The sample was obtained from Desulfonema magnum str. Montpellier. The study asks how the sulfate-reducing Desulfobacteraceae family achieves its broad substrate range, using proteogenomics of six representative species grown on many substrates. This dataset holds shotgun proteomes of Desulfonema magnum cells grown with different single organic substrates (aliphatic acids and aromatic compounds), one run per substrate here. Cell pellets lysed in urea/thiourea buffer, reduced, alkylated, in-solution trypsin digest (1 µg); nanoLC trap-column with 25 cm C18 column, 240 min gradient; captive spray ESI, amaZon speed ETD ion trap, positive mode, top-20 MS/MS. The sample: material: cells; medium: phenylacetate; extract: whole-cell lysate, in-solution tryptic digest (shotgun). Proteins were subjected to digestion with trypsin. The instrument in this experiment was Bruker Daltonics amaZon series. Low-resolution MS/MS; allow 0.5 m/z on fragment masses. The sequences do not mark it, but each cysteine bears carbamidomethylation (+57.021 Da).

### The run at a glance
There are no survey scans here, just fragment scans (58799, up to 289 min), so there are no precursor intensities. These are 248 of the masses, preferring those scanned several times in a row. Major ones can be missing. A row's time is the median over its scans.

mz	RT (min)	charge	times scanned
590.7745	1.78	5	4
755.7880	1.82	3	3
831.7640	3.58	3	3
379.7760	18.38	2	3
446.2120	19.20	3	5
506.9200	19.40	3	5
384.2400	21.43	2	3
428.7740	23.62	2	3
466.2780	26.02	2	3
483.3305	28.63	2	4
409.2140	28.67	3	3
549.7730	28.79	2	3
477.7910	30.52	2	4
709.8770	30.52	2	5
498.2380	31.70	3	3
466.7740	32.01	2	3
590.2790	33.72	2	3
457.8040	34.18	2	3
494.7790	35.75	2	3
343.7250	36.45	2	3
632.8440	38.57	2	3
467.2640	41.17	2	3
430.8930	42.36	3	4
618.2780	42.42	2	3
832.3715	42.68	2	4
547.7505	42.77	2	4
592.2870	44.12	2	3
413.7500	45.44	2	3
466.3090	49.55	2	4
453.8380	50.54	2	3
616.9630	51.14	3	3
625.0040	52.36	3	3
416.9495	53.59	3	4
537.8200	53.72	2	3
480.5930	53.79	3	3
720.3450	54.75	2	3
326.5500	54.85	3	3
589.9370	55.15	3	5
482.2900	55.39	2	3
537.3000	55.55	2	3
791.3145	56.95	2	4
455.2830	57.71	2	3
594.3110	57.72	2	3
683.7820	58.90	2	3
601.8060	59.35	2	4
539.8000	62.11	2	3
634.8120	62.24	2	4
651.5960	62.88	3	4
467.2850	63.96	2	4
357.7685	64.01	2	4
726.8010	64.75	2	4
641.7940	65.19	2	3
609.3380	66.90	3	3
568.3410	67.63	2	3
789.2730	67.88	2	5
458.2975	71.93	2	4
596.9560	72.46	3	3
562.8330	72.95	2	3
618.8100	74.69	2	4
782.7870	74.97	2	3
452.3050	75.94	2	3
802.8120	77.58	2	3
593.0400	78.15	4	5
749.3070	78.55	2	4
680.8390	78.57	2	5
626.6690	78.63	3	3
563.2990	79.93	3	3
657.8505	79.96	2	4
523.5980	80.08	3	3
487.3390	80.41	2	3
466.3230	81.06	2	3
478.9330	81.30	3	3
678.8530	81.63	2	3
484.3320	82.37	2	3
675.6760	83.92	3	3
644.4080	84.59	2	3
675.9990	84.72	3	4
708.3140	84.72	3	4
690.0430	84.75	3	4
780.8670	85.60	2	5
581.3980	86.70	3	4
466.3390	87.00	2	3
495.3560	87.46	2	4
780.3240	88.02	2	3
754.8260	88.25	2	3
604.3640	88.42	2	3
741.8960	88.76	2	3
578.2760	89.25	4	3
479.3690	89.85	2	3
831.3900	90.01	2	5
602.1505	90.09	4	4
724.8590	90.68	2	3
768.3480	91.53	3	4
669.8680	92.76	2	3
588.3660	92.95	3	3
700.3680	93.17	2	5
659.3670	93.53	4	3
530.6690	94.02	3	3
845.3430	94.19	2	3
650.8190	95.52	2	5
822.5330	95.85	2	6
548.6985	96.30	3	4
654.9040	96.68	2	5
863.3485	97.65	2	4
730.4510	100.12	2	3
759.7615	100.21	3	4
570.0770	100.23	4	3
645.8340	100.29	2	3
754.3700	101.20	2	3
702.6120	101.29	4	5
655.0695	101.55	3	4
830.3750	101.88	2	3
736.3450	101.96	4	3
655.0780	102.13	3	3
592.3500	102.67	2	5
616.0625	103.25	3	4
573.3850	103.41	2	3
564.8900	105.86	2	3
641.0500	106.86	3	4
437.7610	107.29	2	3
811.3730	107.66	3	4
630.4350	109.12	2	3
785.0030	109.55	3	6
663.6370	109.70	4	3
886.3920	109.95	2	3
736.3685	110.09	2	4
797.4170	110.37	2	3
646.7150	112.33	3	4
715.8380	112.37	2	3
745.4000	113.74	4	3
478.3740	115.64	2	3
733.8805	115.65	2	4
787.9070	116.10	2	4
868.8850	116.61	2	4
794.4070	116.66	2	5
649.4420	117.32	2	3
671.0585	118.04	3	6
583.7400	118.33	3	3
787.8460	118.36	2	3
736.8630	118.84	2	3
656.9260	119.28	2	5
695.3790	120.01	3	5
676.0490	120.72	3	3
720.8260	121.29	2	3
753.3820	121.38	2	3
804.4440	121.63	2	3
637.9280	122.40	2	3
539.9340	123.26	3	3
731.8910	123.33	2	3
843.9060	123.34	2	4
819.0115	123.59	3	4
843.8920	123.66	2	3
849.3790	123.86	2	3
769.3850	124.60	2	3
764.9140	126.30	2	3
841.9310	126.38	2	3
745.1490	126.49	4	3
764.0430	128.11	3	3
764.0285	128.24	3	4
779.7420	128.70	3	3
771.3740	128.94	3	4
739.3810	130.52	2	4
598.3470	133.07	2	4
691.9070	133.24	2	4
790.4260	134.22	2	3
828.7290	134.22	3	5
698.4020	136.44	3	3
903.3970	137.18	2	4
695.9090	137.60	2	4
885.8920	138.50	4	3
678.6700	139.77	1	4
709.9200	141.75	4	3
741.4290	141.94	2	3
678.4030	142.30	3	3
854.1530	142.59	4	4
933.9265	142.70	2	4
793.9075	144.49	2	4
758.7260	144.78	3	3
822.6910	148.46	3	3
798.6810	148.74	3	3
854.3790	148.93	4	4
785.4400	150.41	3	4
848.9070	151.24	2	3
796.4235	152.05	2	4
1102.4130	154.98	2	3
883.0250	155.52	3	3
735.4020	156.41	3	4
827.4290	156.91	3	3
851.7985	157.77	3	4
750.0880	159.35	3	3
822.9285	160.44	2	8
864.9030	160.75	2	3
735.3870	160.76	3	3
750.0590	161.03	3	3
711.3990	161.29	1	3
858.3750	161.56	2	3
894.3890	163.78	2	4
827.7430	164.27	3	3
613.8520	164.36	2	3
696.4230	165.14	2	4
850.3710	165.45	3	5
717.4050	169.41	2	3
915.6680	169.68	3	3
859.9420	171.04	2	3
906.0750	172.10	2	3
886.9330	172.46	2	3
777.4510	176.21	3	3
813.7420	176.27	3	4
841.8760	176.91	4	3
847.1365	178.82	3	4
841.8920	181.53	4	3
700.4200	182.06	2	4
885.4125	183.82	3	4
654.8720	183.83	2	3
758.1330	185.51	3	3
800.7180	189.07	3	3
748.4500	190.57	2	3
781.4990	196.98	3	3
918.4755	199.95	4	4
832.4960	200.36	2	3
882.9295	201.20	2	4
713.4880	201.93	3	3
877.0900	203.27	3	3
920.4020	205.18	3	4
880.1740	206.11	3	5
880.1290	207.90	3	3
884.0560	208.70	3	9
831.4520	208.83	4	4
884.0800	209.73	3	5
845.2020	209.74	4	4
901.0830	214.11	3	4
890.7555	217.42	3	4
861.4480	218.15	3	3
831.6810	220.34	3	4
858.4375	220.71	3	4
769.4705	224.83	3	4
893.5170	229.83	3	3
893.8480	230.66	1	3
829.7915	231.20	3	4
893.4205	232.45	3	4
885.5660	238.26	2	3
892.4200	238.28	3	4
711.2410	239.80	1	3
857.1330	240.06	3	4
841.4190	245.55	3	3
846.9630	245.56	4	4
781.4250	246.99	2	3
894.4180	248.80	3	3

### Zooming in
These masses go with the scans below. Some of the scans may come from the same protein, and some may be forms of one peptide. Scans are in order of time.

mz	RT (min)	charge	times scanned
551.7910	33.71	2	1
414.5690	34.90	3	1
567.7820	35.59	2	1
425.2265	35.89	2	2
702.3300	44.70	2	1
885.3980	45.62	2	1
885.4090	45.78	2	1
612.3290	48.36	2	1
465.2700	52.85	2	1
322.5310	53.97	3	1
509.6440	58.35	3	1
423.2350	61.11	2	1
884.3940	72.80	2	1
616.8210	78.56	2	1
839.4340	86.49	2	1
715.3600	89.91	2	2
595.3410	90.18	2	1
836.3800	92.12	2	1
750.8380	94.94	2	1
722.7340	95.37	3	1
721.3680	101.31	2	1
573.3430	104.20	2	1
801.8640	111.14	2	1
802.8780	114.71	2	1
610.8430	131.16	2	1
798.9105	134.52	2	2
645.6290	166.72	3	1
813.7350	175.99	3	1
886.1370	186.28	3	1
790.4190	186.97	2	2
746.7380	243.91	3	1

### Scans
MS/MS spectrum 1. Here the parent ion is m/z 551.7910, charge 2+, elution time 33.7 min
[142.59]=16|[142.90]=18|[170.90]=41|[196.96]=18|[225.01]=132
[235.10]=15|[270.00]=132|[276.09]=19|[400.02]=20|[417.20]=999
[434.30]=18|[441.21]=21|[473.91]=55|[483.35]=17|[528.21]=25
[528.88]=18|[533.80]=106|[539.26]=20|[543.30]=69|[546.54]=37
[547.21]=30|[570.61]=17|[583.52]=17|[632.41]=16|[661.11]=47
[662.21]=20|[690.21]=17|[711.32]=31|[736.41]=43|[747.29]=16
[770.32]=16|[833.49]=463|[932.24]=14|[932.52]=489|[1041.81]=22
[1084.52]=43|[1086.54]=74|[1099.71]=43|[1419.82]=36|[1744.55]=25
Possible identities:
  AVVPSGASTGTR, firm, 99%
Labelled peaks: y9++ or y4-NH3 417.20; y10 932.52; y9 833.49; b3 270.00; y8 736.41; y4 434.30

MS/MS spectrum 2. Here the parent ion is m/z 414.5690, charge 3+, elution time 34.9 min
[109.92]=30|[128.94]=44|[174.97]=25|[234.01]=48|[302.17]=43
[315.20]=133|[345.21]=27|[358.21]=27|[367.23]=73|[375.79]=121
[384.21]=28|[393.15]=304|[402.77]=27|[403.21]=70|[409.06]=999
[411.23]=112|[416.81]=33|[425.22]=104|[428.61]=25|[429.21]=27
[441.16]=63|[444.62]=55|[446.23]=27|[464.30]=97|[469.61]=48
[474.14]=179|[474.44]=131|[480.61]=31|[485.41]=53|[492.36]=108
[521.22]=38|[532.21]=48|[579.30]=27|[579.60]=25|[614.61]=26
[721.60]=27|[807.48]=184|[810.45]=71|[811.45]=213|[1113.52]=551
Possible identities:
  KGEGIQHVAFR, good, 95%
Labelled peaks: y10 1113.52; y3 393.15; y4-H2O 474.14; b3 or y5++ 315.20; b7++ 375.79; y4 492.36; b8++ 425.22; y8++ 464.30; b5 485.41; immonium H 109.92; y1 174.97

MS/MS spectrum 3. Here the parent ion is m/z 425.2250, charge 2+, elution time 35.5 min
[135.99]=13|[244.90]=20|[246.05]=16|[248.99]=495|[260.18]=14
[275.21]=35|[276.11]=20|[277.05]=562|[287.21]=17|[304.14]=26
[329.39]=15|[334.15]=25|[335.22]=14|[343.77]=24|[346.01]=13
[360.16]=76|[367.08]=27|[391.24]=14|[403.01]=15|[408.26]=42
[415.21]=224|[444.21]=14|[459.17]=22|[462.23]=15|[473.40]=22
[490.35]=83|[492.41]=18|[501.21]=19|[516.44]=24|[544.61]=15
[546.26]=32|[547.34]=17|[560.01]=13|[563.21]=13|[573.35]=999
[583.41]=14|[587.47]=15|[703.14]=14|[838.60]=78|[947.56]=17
Possible identities:
  YLGGVNAR, firm, 99%
Labelled peaks: y6 573.35; b2 277.05; a2 248.99; b5 490.35; y3 360.16; b3 334.15; y7++ 343.77; y5 516.44; y4 459.17

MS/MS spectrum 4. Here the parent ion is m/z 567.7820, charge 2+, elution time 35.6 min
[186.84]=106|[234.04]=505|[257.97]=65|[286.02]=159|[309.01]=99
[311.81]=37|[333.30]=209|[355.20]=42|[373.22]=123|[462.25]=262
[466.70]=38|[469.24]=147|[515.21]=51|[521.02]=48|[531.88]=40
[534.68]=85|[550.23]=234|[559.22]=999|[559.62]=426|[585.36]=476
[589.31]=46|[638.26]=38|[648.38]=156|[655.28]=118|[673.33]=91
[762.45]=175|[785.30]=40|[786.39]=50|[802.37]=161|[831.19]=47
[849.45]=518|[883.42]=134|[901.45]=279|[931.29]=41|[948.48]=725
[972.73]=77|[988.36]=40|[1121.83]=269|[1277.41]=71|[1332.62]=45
Possible identities:
  ADVSNSVEVSK, firm, 99%
Labelled peaks: parent-H2O++ 559.22; y9 948.48; y8 849.45; y2 234.04; parent-NH3++ 559.62; b9 901.45; y4 462.25; y3 333.30; y7 762.45; b8 802.37; b3 286.02; y6 648.38; b5-H2O 469.24; b9-H2O 883.42; b4 373.22; b7-H2O 655.28; b7 673.33; b4-H2O 355.20; b10 988.36; b8-NH3 785.30

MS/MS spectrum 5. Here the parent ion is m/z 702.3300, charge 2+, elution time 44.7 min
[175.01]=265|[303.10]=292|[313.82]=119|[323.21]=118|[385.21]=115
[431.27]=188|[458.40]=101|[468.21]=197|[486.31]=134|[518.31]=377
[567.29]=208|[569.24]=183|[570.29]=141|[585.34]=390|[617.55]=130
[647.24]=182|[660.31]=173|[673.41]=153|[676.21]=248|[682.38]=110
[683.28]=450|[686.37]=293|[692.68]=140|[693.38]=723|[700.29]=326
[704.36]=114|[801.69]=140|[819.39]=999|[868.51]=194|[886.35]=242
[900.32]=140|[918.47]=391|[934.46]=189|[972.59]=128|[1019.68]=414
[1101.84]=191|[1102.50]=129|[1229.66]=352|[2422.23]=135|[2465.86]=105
Possible identities:
  VADVTVDGESQGAR, firm, 99%
Labelled peaks: y8 819.39; parent-H2O++ 693.38; y10 1019.68; y9 918.47; b6 585.34; y5 518.31; b13 1229.66; b7 700.29; y7-H2O 686.37; y3 303.10; y1 175.01; b9 886.35; b6-H2O 567.29; b5-H2O 468.21; b9-H2O 868.51; y4 431.27; y6 647.24; y9-H2O 900.32; b5 486.31; y12++ 617.55; b4 385.21; y7 704.36; b7-H2O 682.38; a5 458.40

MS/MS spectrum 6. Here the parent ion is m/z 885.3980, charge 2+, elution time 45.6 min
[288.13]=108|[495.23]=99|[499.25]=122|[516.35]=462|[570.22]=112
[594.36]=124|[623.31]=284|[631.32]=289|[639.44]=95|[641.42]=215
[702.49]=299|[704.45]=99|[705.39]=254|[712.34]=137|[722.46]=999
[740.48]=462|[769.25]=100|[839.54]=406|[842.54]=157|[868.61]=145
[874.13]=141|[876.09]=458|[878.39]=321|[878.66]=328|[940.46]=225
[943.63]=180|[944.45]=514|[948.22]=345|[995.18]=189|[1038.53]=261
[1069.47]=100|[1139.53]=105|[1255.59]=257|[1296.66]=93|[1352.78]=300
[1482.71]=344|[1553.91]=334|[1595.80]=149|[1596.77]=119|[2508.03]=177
Possible identities:
  SEQEEEAQHADVEIR, firm, 99%
Labelled peaks: y4 516.35; parent-H2O++ 876.09; y7 839.54; b13 1482.71; y13 1553.91; y6 702.49; y5 631.32; y9 1038.53; b14 1595.80; b14 iso1 1596.77; b10++ 570.22; y2 288.13; b10 1139.53; a6 or y12-H2O++ 704.45; y11 1296.66

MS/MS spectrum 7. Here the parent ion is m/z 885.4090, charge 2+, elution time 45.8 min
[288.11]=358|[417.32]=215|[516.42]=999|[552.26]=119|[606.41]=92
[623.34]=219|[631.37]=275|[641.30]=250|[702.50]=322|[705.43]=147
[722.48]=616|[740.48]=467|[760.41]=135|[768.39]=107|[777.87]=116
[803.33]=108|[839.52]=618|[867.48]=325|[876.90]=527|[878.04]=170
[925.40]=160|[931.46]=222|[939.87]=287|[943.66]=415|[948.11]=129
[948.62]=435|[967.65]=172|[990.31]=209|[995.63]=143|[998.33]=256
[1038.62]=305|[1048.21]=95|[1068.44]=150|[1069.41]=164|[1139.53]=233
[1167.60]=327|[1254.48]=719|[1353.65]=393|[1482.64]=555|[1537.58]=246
Same precursor as scan 6 and at about the same time. Shared peaks include scan 6's b10, b13, y2, y4, y5, y6, y7 and y9.
Possible identities:
  SEQEEEAQHADVEIR, firm, 99%
Labelled peaks: y4 516.42; b11 1254.48; y7 839.52; b13 1482.64; b12 1353.65; y2 288.11; y10 1167.60; y6 702.50; y9 1038.62; y5 631.37; b10 1139.53; b8 931.46; y3 417.32; y8 967.65; b9 1068.44; b7 803.33; y13-H2O++ 768.39

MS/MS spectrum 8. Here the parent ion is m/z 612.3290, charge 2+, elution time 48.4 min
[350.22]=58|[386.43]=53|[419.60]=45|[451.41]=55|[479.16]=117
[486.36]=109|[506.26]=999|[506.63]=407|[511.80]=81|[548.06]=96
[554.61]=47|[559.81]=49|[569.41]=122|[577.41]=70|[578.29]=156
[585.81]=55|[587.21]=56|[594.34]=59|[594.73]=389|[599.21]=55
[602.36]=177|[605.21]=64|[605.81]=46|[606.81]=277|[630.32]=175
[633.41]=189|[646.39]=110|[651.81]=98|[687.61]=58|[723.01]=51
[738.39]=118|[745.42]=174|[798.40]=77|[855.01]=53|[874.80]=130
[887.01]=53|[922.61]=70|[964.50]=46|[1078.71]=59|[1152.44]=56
Possible identities:
  VIHEVCPELK, firm, 99%
Labelled peaks: y8++ 506.26; y6 745.42; b5 578.29; b6 738.39; b4 479.16; y5 646.39; y4 486.36; b3 350.22; a4 451.41; b8 964.50

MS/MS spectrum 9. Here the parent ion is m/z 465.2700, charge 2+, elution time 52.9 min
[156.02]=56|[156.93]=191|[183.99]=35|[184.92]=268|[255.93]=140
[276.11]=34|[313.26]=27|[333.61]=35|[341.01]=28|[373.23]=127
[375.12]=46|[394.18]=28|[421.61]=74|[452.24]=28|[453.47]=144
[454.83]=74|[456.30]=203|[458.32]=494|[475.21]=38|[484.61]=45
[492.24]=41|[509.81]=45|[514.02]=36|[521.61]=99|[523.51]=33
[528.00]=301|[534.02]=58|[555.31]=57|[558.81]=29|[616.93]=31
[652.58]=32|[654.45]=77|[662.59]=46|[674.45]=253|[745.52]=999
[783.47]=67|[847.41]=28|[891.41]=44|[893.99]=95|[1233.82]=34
Possible identities:
  ALAGELVEK, firm, 99%
Labelled peaks: y7 745.52; b2 184.92; y6 674.45; parent-H2O++ 456.30; a2 156.93; b3 255.93; y7++ 373.23; b7 654.45; b8 783.47; b6 555.31; y3 375.12; y2 276.11; b4 313.26

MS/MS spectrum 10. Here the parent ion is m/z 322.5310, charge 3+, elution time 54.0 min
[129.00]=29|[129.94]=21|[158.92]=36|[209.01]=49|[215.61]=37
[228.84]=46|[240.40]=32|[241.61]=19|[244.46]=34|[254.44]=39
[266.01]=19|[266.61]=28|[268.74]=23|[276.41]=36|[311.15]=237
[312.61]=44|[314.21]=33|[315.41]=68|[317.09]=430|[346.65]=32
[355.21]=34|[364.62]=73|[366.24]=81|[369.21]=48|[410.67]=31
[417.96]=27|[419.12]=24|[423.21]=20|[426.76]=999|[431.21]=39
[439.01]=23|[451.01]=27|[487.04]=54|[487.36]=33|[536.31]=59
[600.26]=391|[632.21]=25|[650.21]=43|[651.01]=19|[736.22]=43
Possible identities:
  IDHLGIAVK, firm, 99%
Labelled peaks: y8++ 426.76; y3 317.09; y6 600.26; b3 366.24; b5 536.31; y7++ 369.21; y4++ 215.61; y5 487.36; y1-H2O 129.00; b5++ 268.74

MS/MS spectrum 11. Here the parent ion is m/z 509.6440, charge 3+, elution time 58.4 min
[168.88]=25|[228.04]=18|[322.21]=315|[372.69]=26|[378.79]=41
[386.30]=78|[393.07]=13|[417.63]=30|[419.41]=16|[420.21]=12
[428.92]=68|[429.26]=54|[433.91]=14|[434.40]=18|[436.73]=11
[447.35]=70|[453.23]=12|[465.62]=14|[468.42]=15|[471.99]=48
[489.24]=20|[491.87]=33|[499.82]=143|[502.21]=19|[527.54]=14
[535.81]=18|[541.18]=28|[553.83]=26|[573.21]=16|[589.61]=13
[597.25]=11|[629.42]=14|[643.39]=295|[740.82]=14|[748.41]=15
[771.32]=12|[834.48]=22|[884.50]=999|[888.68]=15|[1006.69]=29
Possible identities:
  TAEDILKLKNIIR, fair, 75%
  other, speculative, 25%
Labelled peaks: y7 or b8 884.50; b6++ 322.21; y5 or b6 643.39; y8++ 499.82; b7++ 386.30; y6++ 378.79

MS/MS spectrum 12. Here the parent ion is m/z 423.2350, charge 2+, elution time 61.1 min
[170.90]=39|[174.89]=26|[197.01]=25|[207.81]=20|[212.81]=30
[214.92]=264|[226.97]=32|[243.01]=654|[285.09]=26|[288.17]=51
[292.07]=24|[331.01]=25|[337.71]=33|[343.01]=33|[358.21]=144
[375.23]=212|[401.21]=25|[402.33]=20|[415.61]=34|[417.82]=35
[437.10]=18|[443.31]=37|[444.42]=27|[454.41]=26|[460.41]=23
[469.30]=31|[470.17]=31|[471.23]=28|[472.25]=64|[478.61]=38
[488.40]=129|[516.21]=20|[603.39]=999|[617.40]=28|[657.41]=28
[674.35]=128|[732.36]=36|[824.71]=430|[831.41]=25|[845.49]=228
Possible identities:
  IEDLSLR, firm, 99%
Labelled peaks: y5 603.39; b2 243.01; y3 375.23; b3 or y3-NH3 358.21; y4 488.40; y2 288.17; a4 443.31; y6 732.36

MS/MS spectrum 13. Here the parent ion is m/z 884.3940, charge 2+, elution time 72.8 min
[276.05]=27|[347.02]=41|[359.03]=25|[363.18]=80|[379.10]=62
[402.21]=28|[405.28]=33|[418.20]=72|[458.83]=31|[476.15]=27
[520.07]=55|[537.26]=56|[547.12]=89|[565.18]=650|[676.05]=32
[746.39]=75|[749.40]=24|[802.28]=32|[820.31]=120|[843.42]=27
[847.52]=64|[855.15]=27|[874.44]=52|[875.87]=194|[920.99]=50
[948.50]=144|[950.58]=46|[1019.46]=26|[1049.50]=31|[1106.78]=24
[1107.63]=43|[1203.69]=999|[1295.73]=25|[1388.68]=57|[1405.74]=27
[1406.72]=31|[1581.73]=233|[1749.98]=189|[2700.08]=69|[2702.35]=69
Possible identities:
  ADCAFPSATQNEISEK, firm, 99%
Labelled peaks: y11 1203.69; b5 565.18; y14 1581.73; y8 948.50; b8 820.31; b5-H2O 547.12; y3 363.18; b4 418.20; y7 847.52; b13-NH3 1388.68; a5 537.26; b3 347.02; b8-H2O 802.28; y12++ 676.05; b10 1049.50; b13 1405.74; y2 276.05; y4 476.15; y9 1019.46; b7 749.40

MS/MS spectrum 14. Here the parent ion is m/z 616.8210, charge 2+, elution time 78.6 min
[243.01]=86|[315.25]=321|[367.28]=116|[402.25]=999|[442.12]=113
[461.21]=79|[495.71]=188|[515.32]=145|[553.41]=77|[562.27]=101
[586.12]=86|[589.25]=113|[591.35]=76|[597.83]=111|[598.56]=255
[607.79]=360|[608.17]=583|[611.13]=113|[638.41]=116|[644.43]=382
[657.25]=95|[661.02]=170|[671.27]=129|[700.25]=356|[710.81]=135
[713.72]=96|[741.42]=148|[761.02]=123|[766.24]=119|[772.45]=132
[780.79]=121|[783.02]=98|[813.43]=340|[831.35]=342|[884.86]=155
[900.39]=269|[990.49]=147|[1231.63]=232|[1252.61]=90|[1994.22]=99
Possible identities:
  EISMQELSPAK, firm, 99%
Labelled peaks: y4 402.25; parent-H2O++ 608.17; y6 644.43; b6-H2O 700.25; b7 831.35; b7-H2O 813.43; y3 315.25; b8-H2O 900.39; y9++ 495.71; y9 990.49; y5 515.32; y7 772.45; b5 589.25; b2 243.01; b4 461.21

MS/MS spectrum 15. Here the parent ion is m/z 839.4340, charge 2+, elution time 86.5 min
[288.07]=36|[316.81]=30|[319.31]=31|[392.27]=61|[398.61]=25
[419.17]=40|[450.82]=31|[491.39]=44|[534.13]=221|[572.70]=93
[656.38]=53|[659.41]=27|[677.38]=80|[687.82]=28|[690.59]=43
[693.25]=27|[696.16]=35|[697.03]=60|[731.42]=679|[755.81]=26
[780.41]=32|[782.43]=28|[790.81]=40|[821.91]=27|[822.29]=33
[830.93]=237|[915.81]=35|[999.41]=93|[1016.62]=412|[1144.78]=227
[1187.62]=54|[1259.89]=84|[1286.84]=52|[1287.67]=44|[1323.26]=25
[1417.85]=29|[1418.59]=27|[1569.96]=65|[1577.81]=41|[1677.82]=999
Possible identities:
  TDAMDKPLESVVMNK, firm, 99%
Labelled peaks: y13++ 731.42; y9 1016.62; y10 1144.78; b5 534.13; y10++ 572.70; y9-NH3 999.41; y11 1259.89; y6 677.38; y3 392.27; b11 1187.62; b12 1286.84; y4 491.39; b12 iso1 1287.67; b4 419.17; b3 288.07; y12++ 696.16; b13 1417.85; y6-H2O 659.41

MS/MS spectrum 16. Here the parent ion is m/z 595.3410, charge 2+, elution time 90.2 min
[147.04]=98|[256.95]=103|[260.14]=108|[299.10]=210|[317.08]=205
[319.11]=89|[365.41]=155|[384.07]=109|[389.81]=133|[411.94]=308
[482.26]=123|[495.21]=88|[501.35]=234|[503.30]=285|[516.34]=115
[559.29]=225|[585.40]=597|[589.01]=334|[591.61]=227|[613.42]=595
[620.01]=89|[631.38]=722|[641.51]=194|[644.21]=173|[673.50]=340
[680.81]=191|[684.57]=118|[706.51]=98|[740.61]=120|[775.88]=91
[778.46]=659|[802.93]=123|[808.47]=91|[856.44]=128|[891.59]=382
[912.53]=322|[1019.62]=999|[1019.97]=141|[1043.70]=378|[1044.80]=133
Possible identities:
  AVQLFDQAGIK, firm, 99%
Labelled peaks: y9 1019.62; y6 631.38; y7 778.46; y8 891.59; b10 1043.70; b9-H2O 912.53; b5 559.29; b3 299.10; y3 317.08; b10 iso1 1044.80; y7++ 389.81; b8-NH3 856.44; y5 516.34; y2 260.14; y1 147.04

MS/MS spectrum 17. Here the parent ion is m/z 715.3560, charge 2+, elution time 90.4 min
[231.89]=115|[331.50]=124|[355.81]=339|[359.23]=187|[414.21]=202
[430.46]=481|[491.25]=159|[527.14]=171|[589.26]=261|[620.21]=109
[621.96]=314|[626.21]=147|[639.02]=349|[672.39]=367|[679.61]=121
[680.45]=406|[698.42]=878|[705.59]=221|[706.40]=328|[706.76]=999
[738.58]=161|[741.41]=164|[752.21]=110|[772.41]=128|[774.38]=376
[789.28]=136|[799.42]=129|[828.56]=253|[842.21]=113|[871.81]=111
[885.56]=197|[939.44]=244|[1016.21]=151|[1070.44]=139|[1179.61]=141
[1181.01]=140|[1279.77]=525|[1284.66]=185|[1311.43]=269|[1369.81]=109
Possible identities:
  MGAVMVTVNTSYR isolated at M+1, fair, 70%
  other, speculative, 30%
Labelled peaks: parent-NH3++ 706.76; b7-H2O 672.39; b6 589.26; y8 939.44; parent-H2O++ 705.59; b9-H2O 885.56; b4 359.23; y9 1070.44; b8 789.28

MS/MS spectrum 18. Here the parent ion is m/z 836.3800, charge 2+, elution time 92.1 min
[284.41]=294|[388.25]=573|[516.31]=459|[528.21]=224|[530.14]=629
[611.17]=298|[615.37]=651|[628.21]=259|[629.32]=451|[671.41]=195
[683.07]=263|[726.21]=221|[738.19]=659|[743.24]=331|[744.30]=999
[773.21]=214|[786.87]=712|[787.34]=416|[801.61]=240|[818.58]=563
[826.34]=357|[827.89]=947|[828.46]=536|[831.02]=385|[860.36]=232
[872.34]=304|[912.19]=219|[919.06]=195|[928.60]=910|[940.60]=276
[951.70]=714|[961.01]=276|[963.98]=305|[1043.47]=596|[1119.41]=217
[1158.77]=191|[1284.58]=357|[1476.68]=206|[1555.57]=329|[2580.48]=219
Possible identities:
  VPWMDDQGQVQVNR, firm, 99%
Labelled peaks: b6 744.30; parent-H2O++ 827.89; y8 928.60; y13++ 786.87; y12++ 738.19; y5 615.37; y9 1043.47; y3 388.25; y4 516.31; b5 629.32; b11 1284.58; y6 743.24; b7 872.34; b5-H2O 611.17; b6-H2O 726.21

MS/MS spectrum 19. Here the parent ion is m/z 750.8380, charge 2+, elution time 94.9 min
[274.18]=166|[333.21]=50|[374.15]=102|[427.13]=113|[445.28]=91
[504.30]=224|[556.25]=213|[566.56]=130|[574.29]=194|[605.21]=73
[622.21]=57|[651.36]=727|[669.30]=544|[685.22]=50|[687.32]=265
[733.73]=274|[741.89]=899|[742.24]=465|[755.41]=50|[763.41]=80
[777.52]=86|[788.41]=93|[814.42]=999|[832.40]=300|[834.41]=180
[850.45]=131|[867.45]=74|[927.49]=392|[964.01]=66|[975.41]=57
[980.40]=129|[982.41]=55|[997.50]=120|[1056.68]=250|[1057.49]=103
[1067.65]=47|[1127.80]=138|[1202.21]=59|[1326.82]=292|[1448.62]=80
Possible identities:
  ASNTAELYFDDVR, firm, 99%
Labelled peaks: y6 814.42; parent-H2O++ 741.89; y5 651.36; b7-H2O 669.30; y7 927.49; b8-H2O 832.40; b12 1326.82; b7 687.32; y8 1056.68; y4 504.30; b6-H2O 556.25; b6 574.29; y2 274.18; b8 850.45; b9-NH3 980.40; b9 997.50; b5-H2O 427.13; y8 iso1 1057.49; b4 374.15; b5 445.28

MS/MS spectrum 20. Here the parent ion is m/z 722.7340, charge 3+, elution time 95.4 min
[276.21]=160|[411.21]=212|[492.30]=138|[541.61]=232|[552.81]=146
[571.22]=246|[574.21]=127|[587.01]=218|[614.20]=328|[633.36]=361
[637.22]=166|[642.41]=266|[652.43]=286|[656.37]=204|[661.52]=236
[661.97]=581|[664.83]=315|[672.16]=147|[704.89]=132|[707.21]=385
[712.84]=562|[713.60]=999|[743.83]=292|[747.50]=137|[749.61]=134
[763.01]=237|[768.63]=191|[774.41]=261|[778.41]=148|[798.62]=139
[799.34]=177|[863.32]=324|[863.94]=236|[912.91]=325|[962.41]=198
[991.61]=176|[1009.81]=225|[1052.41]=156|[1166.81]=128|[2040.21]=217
Possible identities:
  ALSAVEAIGKPEHDDYPIIK, good, 90%
Labelled peaks: y5 633.36; y10++ 614.20; y16++ 912.91; y7 863.32; b13++ 652.43; b7 642.41; b6 571.22; y13++ 763.01; y18+++ 661.52; y18++ 991.61; y14++ 798.62; b12 1166.81

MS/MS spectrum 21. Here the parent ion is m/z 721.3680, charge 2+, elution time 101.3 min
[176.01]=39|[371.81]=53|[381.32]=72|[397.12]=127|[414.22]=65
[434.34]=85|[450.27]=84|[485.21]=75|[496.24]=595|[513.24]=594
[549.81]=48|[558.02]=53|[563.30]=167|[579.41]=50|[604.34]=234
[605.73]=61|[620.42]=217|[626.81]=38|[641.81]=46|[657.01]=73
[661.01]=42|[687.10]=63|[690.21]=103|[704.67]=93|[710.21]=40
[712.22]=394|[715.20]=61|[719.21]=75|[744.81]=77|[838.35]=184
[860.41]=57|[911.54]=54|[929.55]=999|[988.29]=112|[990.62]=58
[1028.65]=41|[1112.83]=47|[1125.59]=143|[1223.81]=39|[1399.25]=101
Possible identities:
  SDNPVPIDGLCVR, firm, 99%
Labelled peaks: y8 929.55; b5-NH3 496.24; b5 513.24; parent-H2O++ 712.22; y5 604.34; y11++ 620.42; b8 838.35; y10++ 563.30; y10 1125.59; b4-NH3 397.12; y3 434.34; y6 719.21; a5 485.21; b4 414.22; b10-H2O 990.62; y8-H2O 911.54; y9 1028.65

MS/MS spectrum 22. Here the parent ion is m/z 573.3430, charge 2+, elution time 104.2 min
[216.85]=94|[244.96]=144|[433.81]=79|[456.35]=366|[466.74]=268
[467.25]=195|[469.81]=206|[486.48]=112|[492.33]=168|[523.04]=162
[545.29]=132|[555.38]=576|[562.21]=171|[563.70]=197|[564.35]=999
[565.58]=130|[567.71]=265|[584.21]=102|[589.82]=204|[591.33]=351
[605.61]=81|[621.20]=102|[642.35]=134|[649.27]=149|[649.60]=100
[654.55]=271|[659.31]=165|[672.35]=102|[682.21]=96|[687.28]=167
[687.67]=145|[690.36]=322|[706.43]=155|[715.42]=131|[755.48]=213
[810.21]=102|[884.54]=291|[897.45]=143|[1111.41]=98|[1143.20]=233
Possible identities:
  NFETVVPVIK, firm, 99%
Labelled peaks: parent-H2O++ 564.35; y5 555.38; y4 456.35; b5 591.33; b6 690.36; y8 884.54; y6 654.55; y7 755.48; b4 492.33; b6-H2O 672.35; y8-H2O++ 433.81

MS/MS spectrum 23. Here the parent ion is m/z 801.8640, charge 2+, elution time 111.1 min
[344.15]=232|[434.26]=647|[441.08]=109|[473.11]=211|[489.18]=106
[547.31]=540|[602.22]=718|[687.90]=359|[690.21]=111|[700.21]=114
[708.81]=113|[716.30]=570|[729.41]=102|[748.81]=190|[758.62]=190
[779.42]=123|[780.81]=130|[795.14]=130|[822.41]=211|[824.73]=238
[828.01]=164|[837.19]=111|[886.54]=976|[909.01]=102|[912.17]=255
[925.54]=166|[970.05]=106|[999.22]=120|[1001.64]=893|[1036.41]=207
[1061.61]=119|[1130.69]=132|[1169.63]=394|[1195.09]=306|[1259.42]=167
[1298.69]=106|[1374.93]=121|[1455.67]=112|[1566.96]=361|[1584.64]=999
Possible identities:
  DLDEEDPLEIEASK, firm, 99%
Labelled peaks: y8 886.54; y9 1001.64; b5 602.22; y4 434.26; y5 547.31; b10 1169.63; y12++ 687.90; b3 344.15; b4 473.11; y11 1259.42; y10 1130.69; b11 1298.69

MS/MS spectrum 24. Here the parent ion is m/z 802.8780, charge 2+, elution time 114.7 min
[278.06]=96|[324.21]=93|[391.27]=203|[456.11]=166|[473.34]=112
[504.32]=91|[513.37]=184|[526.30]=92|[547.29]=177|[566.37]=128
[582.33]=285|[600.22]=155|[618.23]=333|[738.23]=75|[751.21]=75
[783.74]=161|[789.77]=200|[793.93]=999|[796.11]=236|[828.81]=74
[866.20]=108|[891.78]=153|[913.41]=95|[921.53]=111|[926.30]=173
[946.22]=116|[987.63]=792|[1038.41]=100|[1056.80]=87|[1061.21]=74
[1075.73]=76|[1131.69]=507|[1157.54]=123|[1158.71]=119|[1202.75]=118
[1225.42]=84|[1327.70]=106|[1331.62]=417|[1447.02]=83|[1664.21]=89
Possible identities:
  TGIMAGSPCPIEIMK, good, 90%
Labelled peaks: parent-H2O++ 793.93; y8 987.63; y10 1131.69; b7 618.23; y3 391.27; b6-H2O 513.37; b5-H2O 456.11; b7-H2O 600.22; y10++ 566.37; y11 1202.75; b13 1327.70; y2 278.06; y13 1447.02

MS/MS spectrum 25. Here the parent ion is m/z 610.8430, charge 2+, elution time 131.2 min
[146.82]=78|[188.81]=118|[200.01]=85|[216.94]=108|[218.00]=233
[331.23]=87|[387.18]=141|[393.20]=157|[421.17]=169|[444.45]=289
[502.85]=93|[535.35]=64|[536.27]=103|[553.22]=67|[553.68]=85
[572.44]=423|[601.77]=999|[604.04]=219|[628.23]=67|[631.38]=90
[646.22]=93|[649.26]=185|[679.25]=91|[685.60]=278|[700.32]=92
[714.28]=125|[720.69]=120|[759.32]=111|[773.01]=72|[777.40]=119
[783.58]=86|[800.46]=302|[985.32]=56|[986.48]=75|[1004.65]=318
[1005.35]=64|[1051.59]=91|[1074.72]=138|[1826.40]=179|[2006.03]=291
Possible identities:
  DTGFDIQLLAK, firm, 99%
Labelled peaks: parent-H2O++ 601.77; y5 572.44; y9 1004.65; y7 800.46; y4 444.45; y6 685.60; y2 218.00; b6 649.26; b4 421.17; a4 393.20; b10 1074.72; b7 777.40; b7-H2O 759.32; b2 216.94; b5 536.27; y9++ 502.85; b6-H2O 631.38; y3 331.23; y7-NH3 783.58; y2-H2O or b2-NH3 200.01; y10++ 553.68; b9-H2O 985.32

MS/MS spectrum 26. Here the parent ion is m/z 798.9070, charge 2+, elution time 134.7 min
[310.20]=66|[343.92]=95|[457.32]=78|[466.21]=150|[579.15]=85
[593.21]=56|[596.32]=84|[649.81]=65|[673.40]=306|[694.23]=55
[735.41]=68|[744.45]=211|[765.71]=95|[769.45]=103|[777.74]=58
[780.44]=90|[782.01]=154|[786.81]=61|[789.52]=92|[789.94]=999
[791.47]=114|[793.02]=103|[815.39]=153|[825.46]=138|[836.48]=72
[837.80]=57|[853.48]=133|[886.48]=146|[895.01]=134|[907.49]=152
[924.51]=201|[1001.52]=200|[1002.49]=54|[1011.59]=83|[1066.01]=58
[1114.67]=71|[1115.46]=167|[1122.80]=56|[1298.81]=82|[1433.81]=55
Possible identities:
  QIGLALDAAASEFYK, firm, 99%
Labelled peaks: parent-H2O++ 789.94; y5 673.40; y6 744.45; b10 924.51; y9 1001.52; y7 815.39; b10-NH3 907.49; b5-NH3 466.21; y8 886.48; b9 853.48; b6 596.32; b11 1011.59; y12 1298.81; y3 457.32; b9-NH3 836.48; y10 1114.67; y2 310.20; y12++ 649.81; b12-H2O 1122.80; y11++ 593.21; b14-NH3 1433.81; y9 iso1 1002.49

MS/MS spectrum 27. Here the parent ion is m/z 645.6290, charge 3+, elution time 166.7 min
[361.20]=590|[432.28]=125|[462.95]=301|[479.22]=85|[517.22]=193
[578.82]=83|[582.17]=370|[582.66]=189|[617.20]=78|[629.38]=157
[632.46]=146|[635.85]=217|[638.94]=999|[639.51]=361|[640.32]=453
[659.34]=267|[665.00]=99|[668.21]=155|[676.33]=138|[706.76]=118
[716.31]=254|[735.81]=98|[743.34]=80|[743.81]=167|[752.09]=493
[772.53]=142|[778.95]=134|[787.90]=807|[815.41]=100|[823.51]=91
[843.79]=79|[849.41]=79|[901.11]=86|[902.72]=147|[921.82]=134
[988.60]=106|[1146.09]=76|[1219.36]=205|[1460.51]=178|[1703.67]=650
Possible identities:
  ECPETVWNFINLAEGR, firm, 99%
Labelled peaks: b10++ 638.94; b13++ 787.90; b14 1703.67; y3 361.20; b12++ 752.09; b9++ 582.17; y6 659.34; b6 716.31; y9++ 517.22; y7 772.53; b13-H2O++ 778.95; y4 432.28; y14++ 823.51; b12-H2O++ 743.34; b5 617.20

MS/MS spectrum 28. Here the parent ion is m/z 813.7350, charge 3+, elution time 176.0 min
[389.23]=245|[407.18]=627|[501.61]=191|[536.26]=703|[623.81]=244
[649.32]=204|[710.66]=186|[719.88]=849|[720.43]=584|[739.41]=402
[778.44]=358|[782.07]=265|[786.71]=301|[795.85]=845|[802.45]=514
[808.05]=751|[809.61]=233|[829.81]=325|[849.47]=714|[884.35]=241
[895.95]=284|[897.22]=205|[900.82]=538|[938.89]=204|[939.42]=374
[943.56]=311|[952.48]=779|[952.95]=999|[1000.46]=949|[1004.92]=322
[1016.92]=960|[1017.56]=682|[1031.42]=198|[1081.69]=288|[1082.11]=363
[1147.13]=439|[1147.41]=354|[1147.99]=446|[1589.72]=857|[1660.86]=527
Possible identities:
  FDCTALHGVPTMFIAELEEMK, good, 90%
Labelled peaks: b17++ 952.95; b18++ 1016.92; y12++ 719.88; b14++ 795.85; parent-H2O+++ 808.05; y7 849.47; y4 536.26; y3 407.18; b13++ 739.41; y6 778.44; b20++ 1147.41; b17-H2O++ 943.56; b19++ 1081.69; b16++ 895.95; y3-H2O 389.23; b8-H2O 884.35; y5 649.32; b9++ 501.61

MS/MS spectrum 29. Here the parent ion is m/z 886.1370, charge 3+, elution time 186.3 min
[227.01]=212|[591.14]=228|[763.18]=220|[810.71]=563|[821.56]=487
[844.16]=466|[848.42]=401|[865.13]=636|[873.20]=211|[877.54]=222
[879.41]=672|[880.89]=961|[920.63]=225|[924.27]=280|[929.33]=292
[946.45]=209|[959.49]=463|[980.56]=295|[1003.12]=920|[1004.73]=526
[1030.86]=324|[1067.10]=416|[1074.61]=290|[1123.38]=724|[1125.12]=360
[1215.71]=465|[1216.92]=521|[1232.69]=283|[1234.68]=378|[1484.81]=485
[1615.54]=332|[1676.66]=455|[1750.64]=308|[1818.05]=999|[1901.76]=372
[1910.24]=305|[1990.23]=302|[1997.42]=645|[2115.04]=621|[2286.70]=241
Possible identities:
  ILNALQSVMDSVNDIHTVWLYPK, good, 90%
Labelled peaks: y15 1818.05; y19++ 1123.38; y21+++ 810.71; b8-H2O 821.56; y12 1484.81; y14++ 844.16; y21++ 1215.71; y22+++ 848.42; b2 or y2-NH3 227.01

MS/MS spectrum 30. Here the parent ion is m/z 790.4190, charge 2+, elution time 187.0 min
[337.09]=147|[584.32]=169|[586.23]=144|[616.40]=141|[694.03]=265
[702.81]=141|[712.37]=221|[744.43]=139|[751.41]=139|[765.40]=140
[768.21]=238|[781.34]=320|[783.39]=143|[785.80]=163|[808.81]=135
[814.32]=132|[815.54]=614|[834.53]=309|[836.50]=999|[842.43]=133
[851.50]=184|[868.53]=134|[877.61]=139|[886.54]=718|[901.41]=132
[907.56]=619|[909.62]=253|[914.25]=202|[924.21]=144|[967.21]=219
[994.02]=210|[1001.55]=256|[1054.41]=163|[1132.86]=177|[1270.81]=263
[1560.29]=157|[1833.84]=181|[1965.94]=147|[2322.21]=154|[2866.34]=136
Relative to scan 26, the neutral mass is about 16.98 Da lighter. Recurring here: that scan's y6, y7, y8 and y9. Moved by the same mass: scan 26's b9 to 836.50, b10 to 907.56.
Possible identities:
  [Gln->pyro-Glu]-QIGLALDAAASEFYK, firm, 99%
Labelled peaks: b9 836.50; y8 886.54; b10 907.56; y7 815.54; parent-H2O++ 781.34; b13 1270.81; y9 1001.55; y11-H2O++ 584.32; y4 586.23; b8 765.40; y6 744.43; y8-H2O 868.53

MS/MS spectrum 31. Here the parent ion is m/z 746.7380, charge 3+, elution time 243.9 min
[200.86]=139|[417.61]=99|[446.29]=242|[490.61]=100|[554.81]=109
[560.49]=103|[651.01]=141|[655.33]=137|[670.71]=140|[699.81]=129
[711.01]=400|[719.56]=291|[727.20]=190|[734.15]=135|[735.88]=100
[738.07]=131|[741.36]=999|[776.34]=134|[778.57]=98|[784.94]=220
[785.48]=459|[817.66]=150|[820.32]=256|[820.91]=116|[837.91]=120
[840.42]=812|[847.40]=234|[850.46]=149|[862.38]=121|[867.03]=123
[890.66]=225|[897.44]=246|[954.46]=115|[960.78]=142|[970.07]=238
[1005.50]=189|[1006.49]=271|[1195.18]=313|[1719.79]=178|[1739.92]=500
Possible identities:
  DIASLVAFIISEEGAYINGQK, firm, 99%
Labelled peaks: b16++ 840.42; y13++ 711.01; y15++ 820.32; b17++ 897.44; y4 446.29; y18++ 970.07; y14++ 784.94; y19++ 1005.50; b8 817.66; y8 850.46; b18++ 954.46; y10++ 554.81; y9++ 490.61

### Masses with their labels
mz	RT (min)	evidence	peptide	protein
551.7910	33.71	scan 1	AVVPSGASTGTR	eno
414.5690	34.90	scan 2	KGEGIQHVAFR	mce
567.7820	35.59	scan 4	ADVSNSVEVSK	Reductase domain-containing protein (A0A975GM36)
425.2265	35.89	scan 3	YLGGVNAR	eno
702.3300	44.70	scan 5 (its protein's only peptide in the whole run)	VADVTVDGESQGAR	Dockerin domain-containing protein (A0A975BPF7) (rests on one peptide)
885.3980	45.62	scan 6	SEQEEEAQHADVEIR	dsrO
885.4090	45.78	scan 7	SEQEEEAQHADVEIR	dsrO
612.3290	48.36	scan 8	VIHEVCPELK	AMP binding domains-containing protein (A0A975GNE0)
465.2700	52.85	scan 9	ALAGELVEK	Pyruvate carboxylase subunit B, PycB-like (A0A975GQF6)
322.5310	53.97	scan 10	IDHLGIAVK	mce
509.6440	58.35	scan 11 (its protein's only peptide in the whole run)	TAEDILKLKNIIR (uncertain)	pyk, if the peptide is right (rests on one peptide)
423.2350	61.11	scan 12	IEDLSLR	Pyruvate carboxylase subunit B, PycB-like (A0A975GQF6)
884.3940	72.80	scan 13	ADCAFPSATQNEISEK	gdhA
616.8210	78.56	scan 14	EISMQELSPAK	asd
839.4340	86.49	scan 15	TDAMDKPLESVVMNK	Peptidyl-prolyl cis-trans isomerase (A0A975GS71)
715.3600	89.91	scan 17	MGAVMVTVNTSYR isolated at M+1 (uncertain)	AMP binding domains-containing protein (A0A975GNE0), if the peptide is right
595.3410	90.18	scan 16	AVQLFDQAGIK	Dinitrogenase iron-molybdenum cofactor domain-containing protein (A0A975BXI4)
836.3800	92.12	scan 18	VPWMDDQGQVQVNR	gdhA
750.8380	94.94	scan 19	ASNTAELYFDDVR	acdA3
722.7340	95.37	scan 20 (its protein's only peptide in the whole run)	ALSAVEAIGKPEHDDYPIIK	Heavy-metal chelation domain-containing protein (A0A975BSL6) (rests on one peptide)
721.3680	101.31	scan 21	SDNPVPIDGLCVR	asd
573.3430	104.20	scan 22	NFETVVPVIK	Pyruvate carboxylase subunit B, PycB-like (A0A975GQF6)
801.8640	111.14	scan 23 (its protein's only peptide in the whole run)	DLDEEDPLEIEASK	sucC2 (rests on one peptide)
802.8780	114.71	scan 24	TGIMAGSPCPIEIMK	AMP binding domains-containing protein (A0A975GNE0)
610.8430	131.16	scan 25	DTGFDIQLLAK	Pyruvate carboxylase subunit B, PycB-like (A0A975GQF6)
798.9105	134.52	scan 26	QIGLALDAAASEFYK	eno
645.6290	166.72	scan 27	ECPETVWNFINLAEGR	Peptidyl-prolyl cis-trans isomerase (A0A975GS71)
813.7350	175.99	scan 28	FDCTALHGVPTMFIAELEEMK	AMP binding domains-containing protein (A0A975GNE0)
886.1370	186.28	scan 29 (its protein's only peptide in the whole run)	ILNALQSVMDSVNDIHTVWLYPK	GAF domain-containing protein (A0A975BSA1) (rests on one peptide)
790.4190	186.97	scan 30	[Gln->pyro-Glu]-QIGLALDAAASEFYK	eno
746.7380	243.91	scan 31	DIASLVAFIISEEGAYINGQK	Reductase domain-containing protein (A0A975GM36)

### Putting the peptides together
- Scans 1, 3, 26 and 30: 3 peptides of Enolase (eno, A0A975GL54). These scans cover residues 35-46, 133-140 and 236-250 of its 426 residues.
- Scans 2 and 10: 2 peptides of Methylmalonyl-CoA epimerase (mce, A0A975BNC6). These scans cover residues 6-14 and 73-83 of its 133 residues.
- Scans 4 and 31: 2 peptides of Reductase domain-containing protein (dnm_023000, A0A975GM36). These scans cover residues 61-71 and 221-241 of its 251 residues.
- Scans 8, 24 and 28: 3 peptides of AMP binding domains-containing protein (dnm_037090, A0A975GNE0). These scans cover residues 130-139, 284-304 and 315-329 of its 560 residues. Scan 17 may belong here too.
- Scans 9, 12, 22 and 25: 4 peptides of Pyruvate carboxylase subunit B, PycB-like (dnm_059070, A0A975GQF6). These scans cover residues 27-33, 145-154, 282-292 and 506-514 of its 689 residues.
- Scans 13 and 18: 2 peptides of Glutamate dehydrogenase (gdhA, A0A975BRN9). These scans cover residues 59-72 and 316-331 of its 449 residues.
- Scans 14 and 21: 2 peptides of Aspartate-semialdehyde dehydrogenase (asd, A0A975BGJ0). These scans cover residues 256-268 and 311-321 of its 372 residues.
- Scans 15 and 27: 2 peptides of Peptidyl-prolyl cis-trans isomerase (dnm_077980, A0A975GS71). These scans cover residues 34-49 and 155-169 of its 174 residues.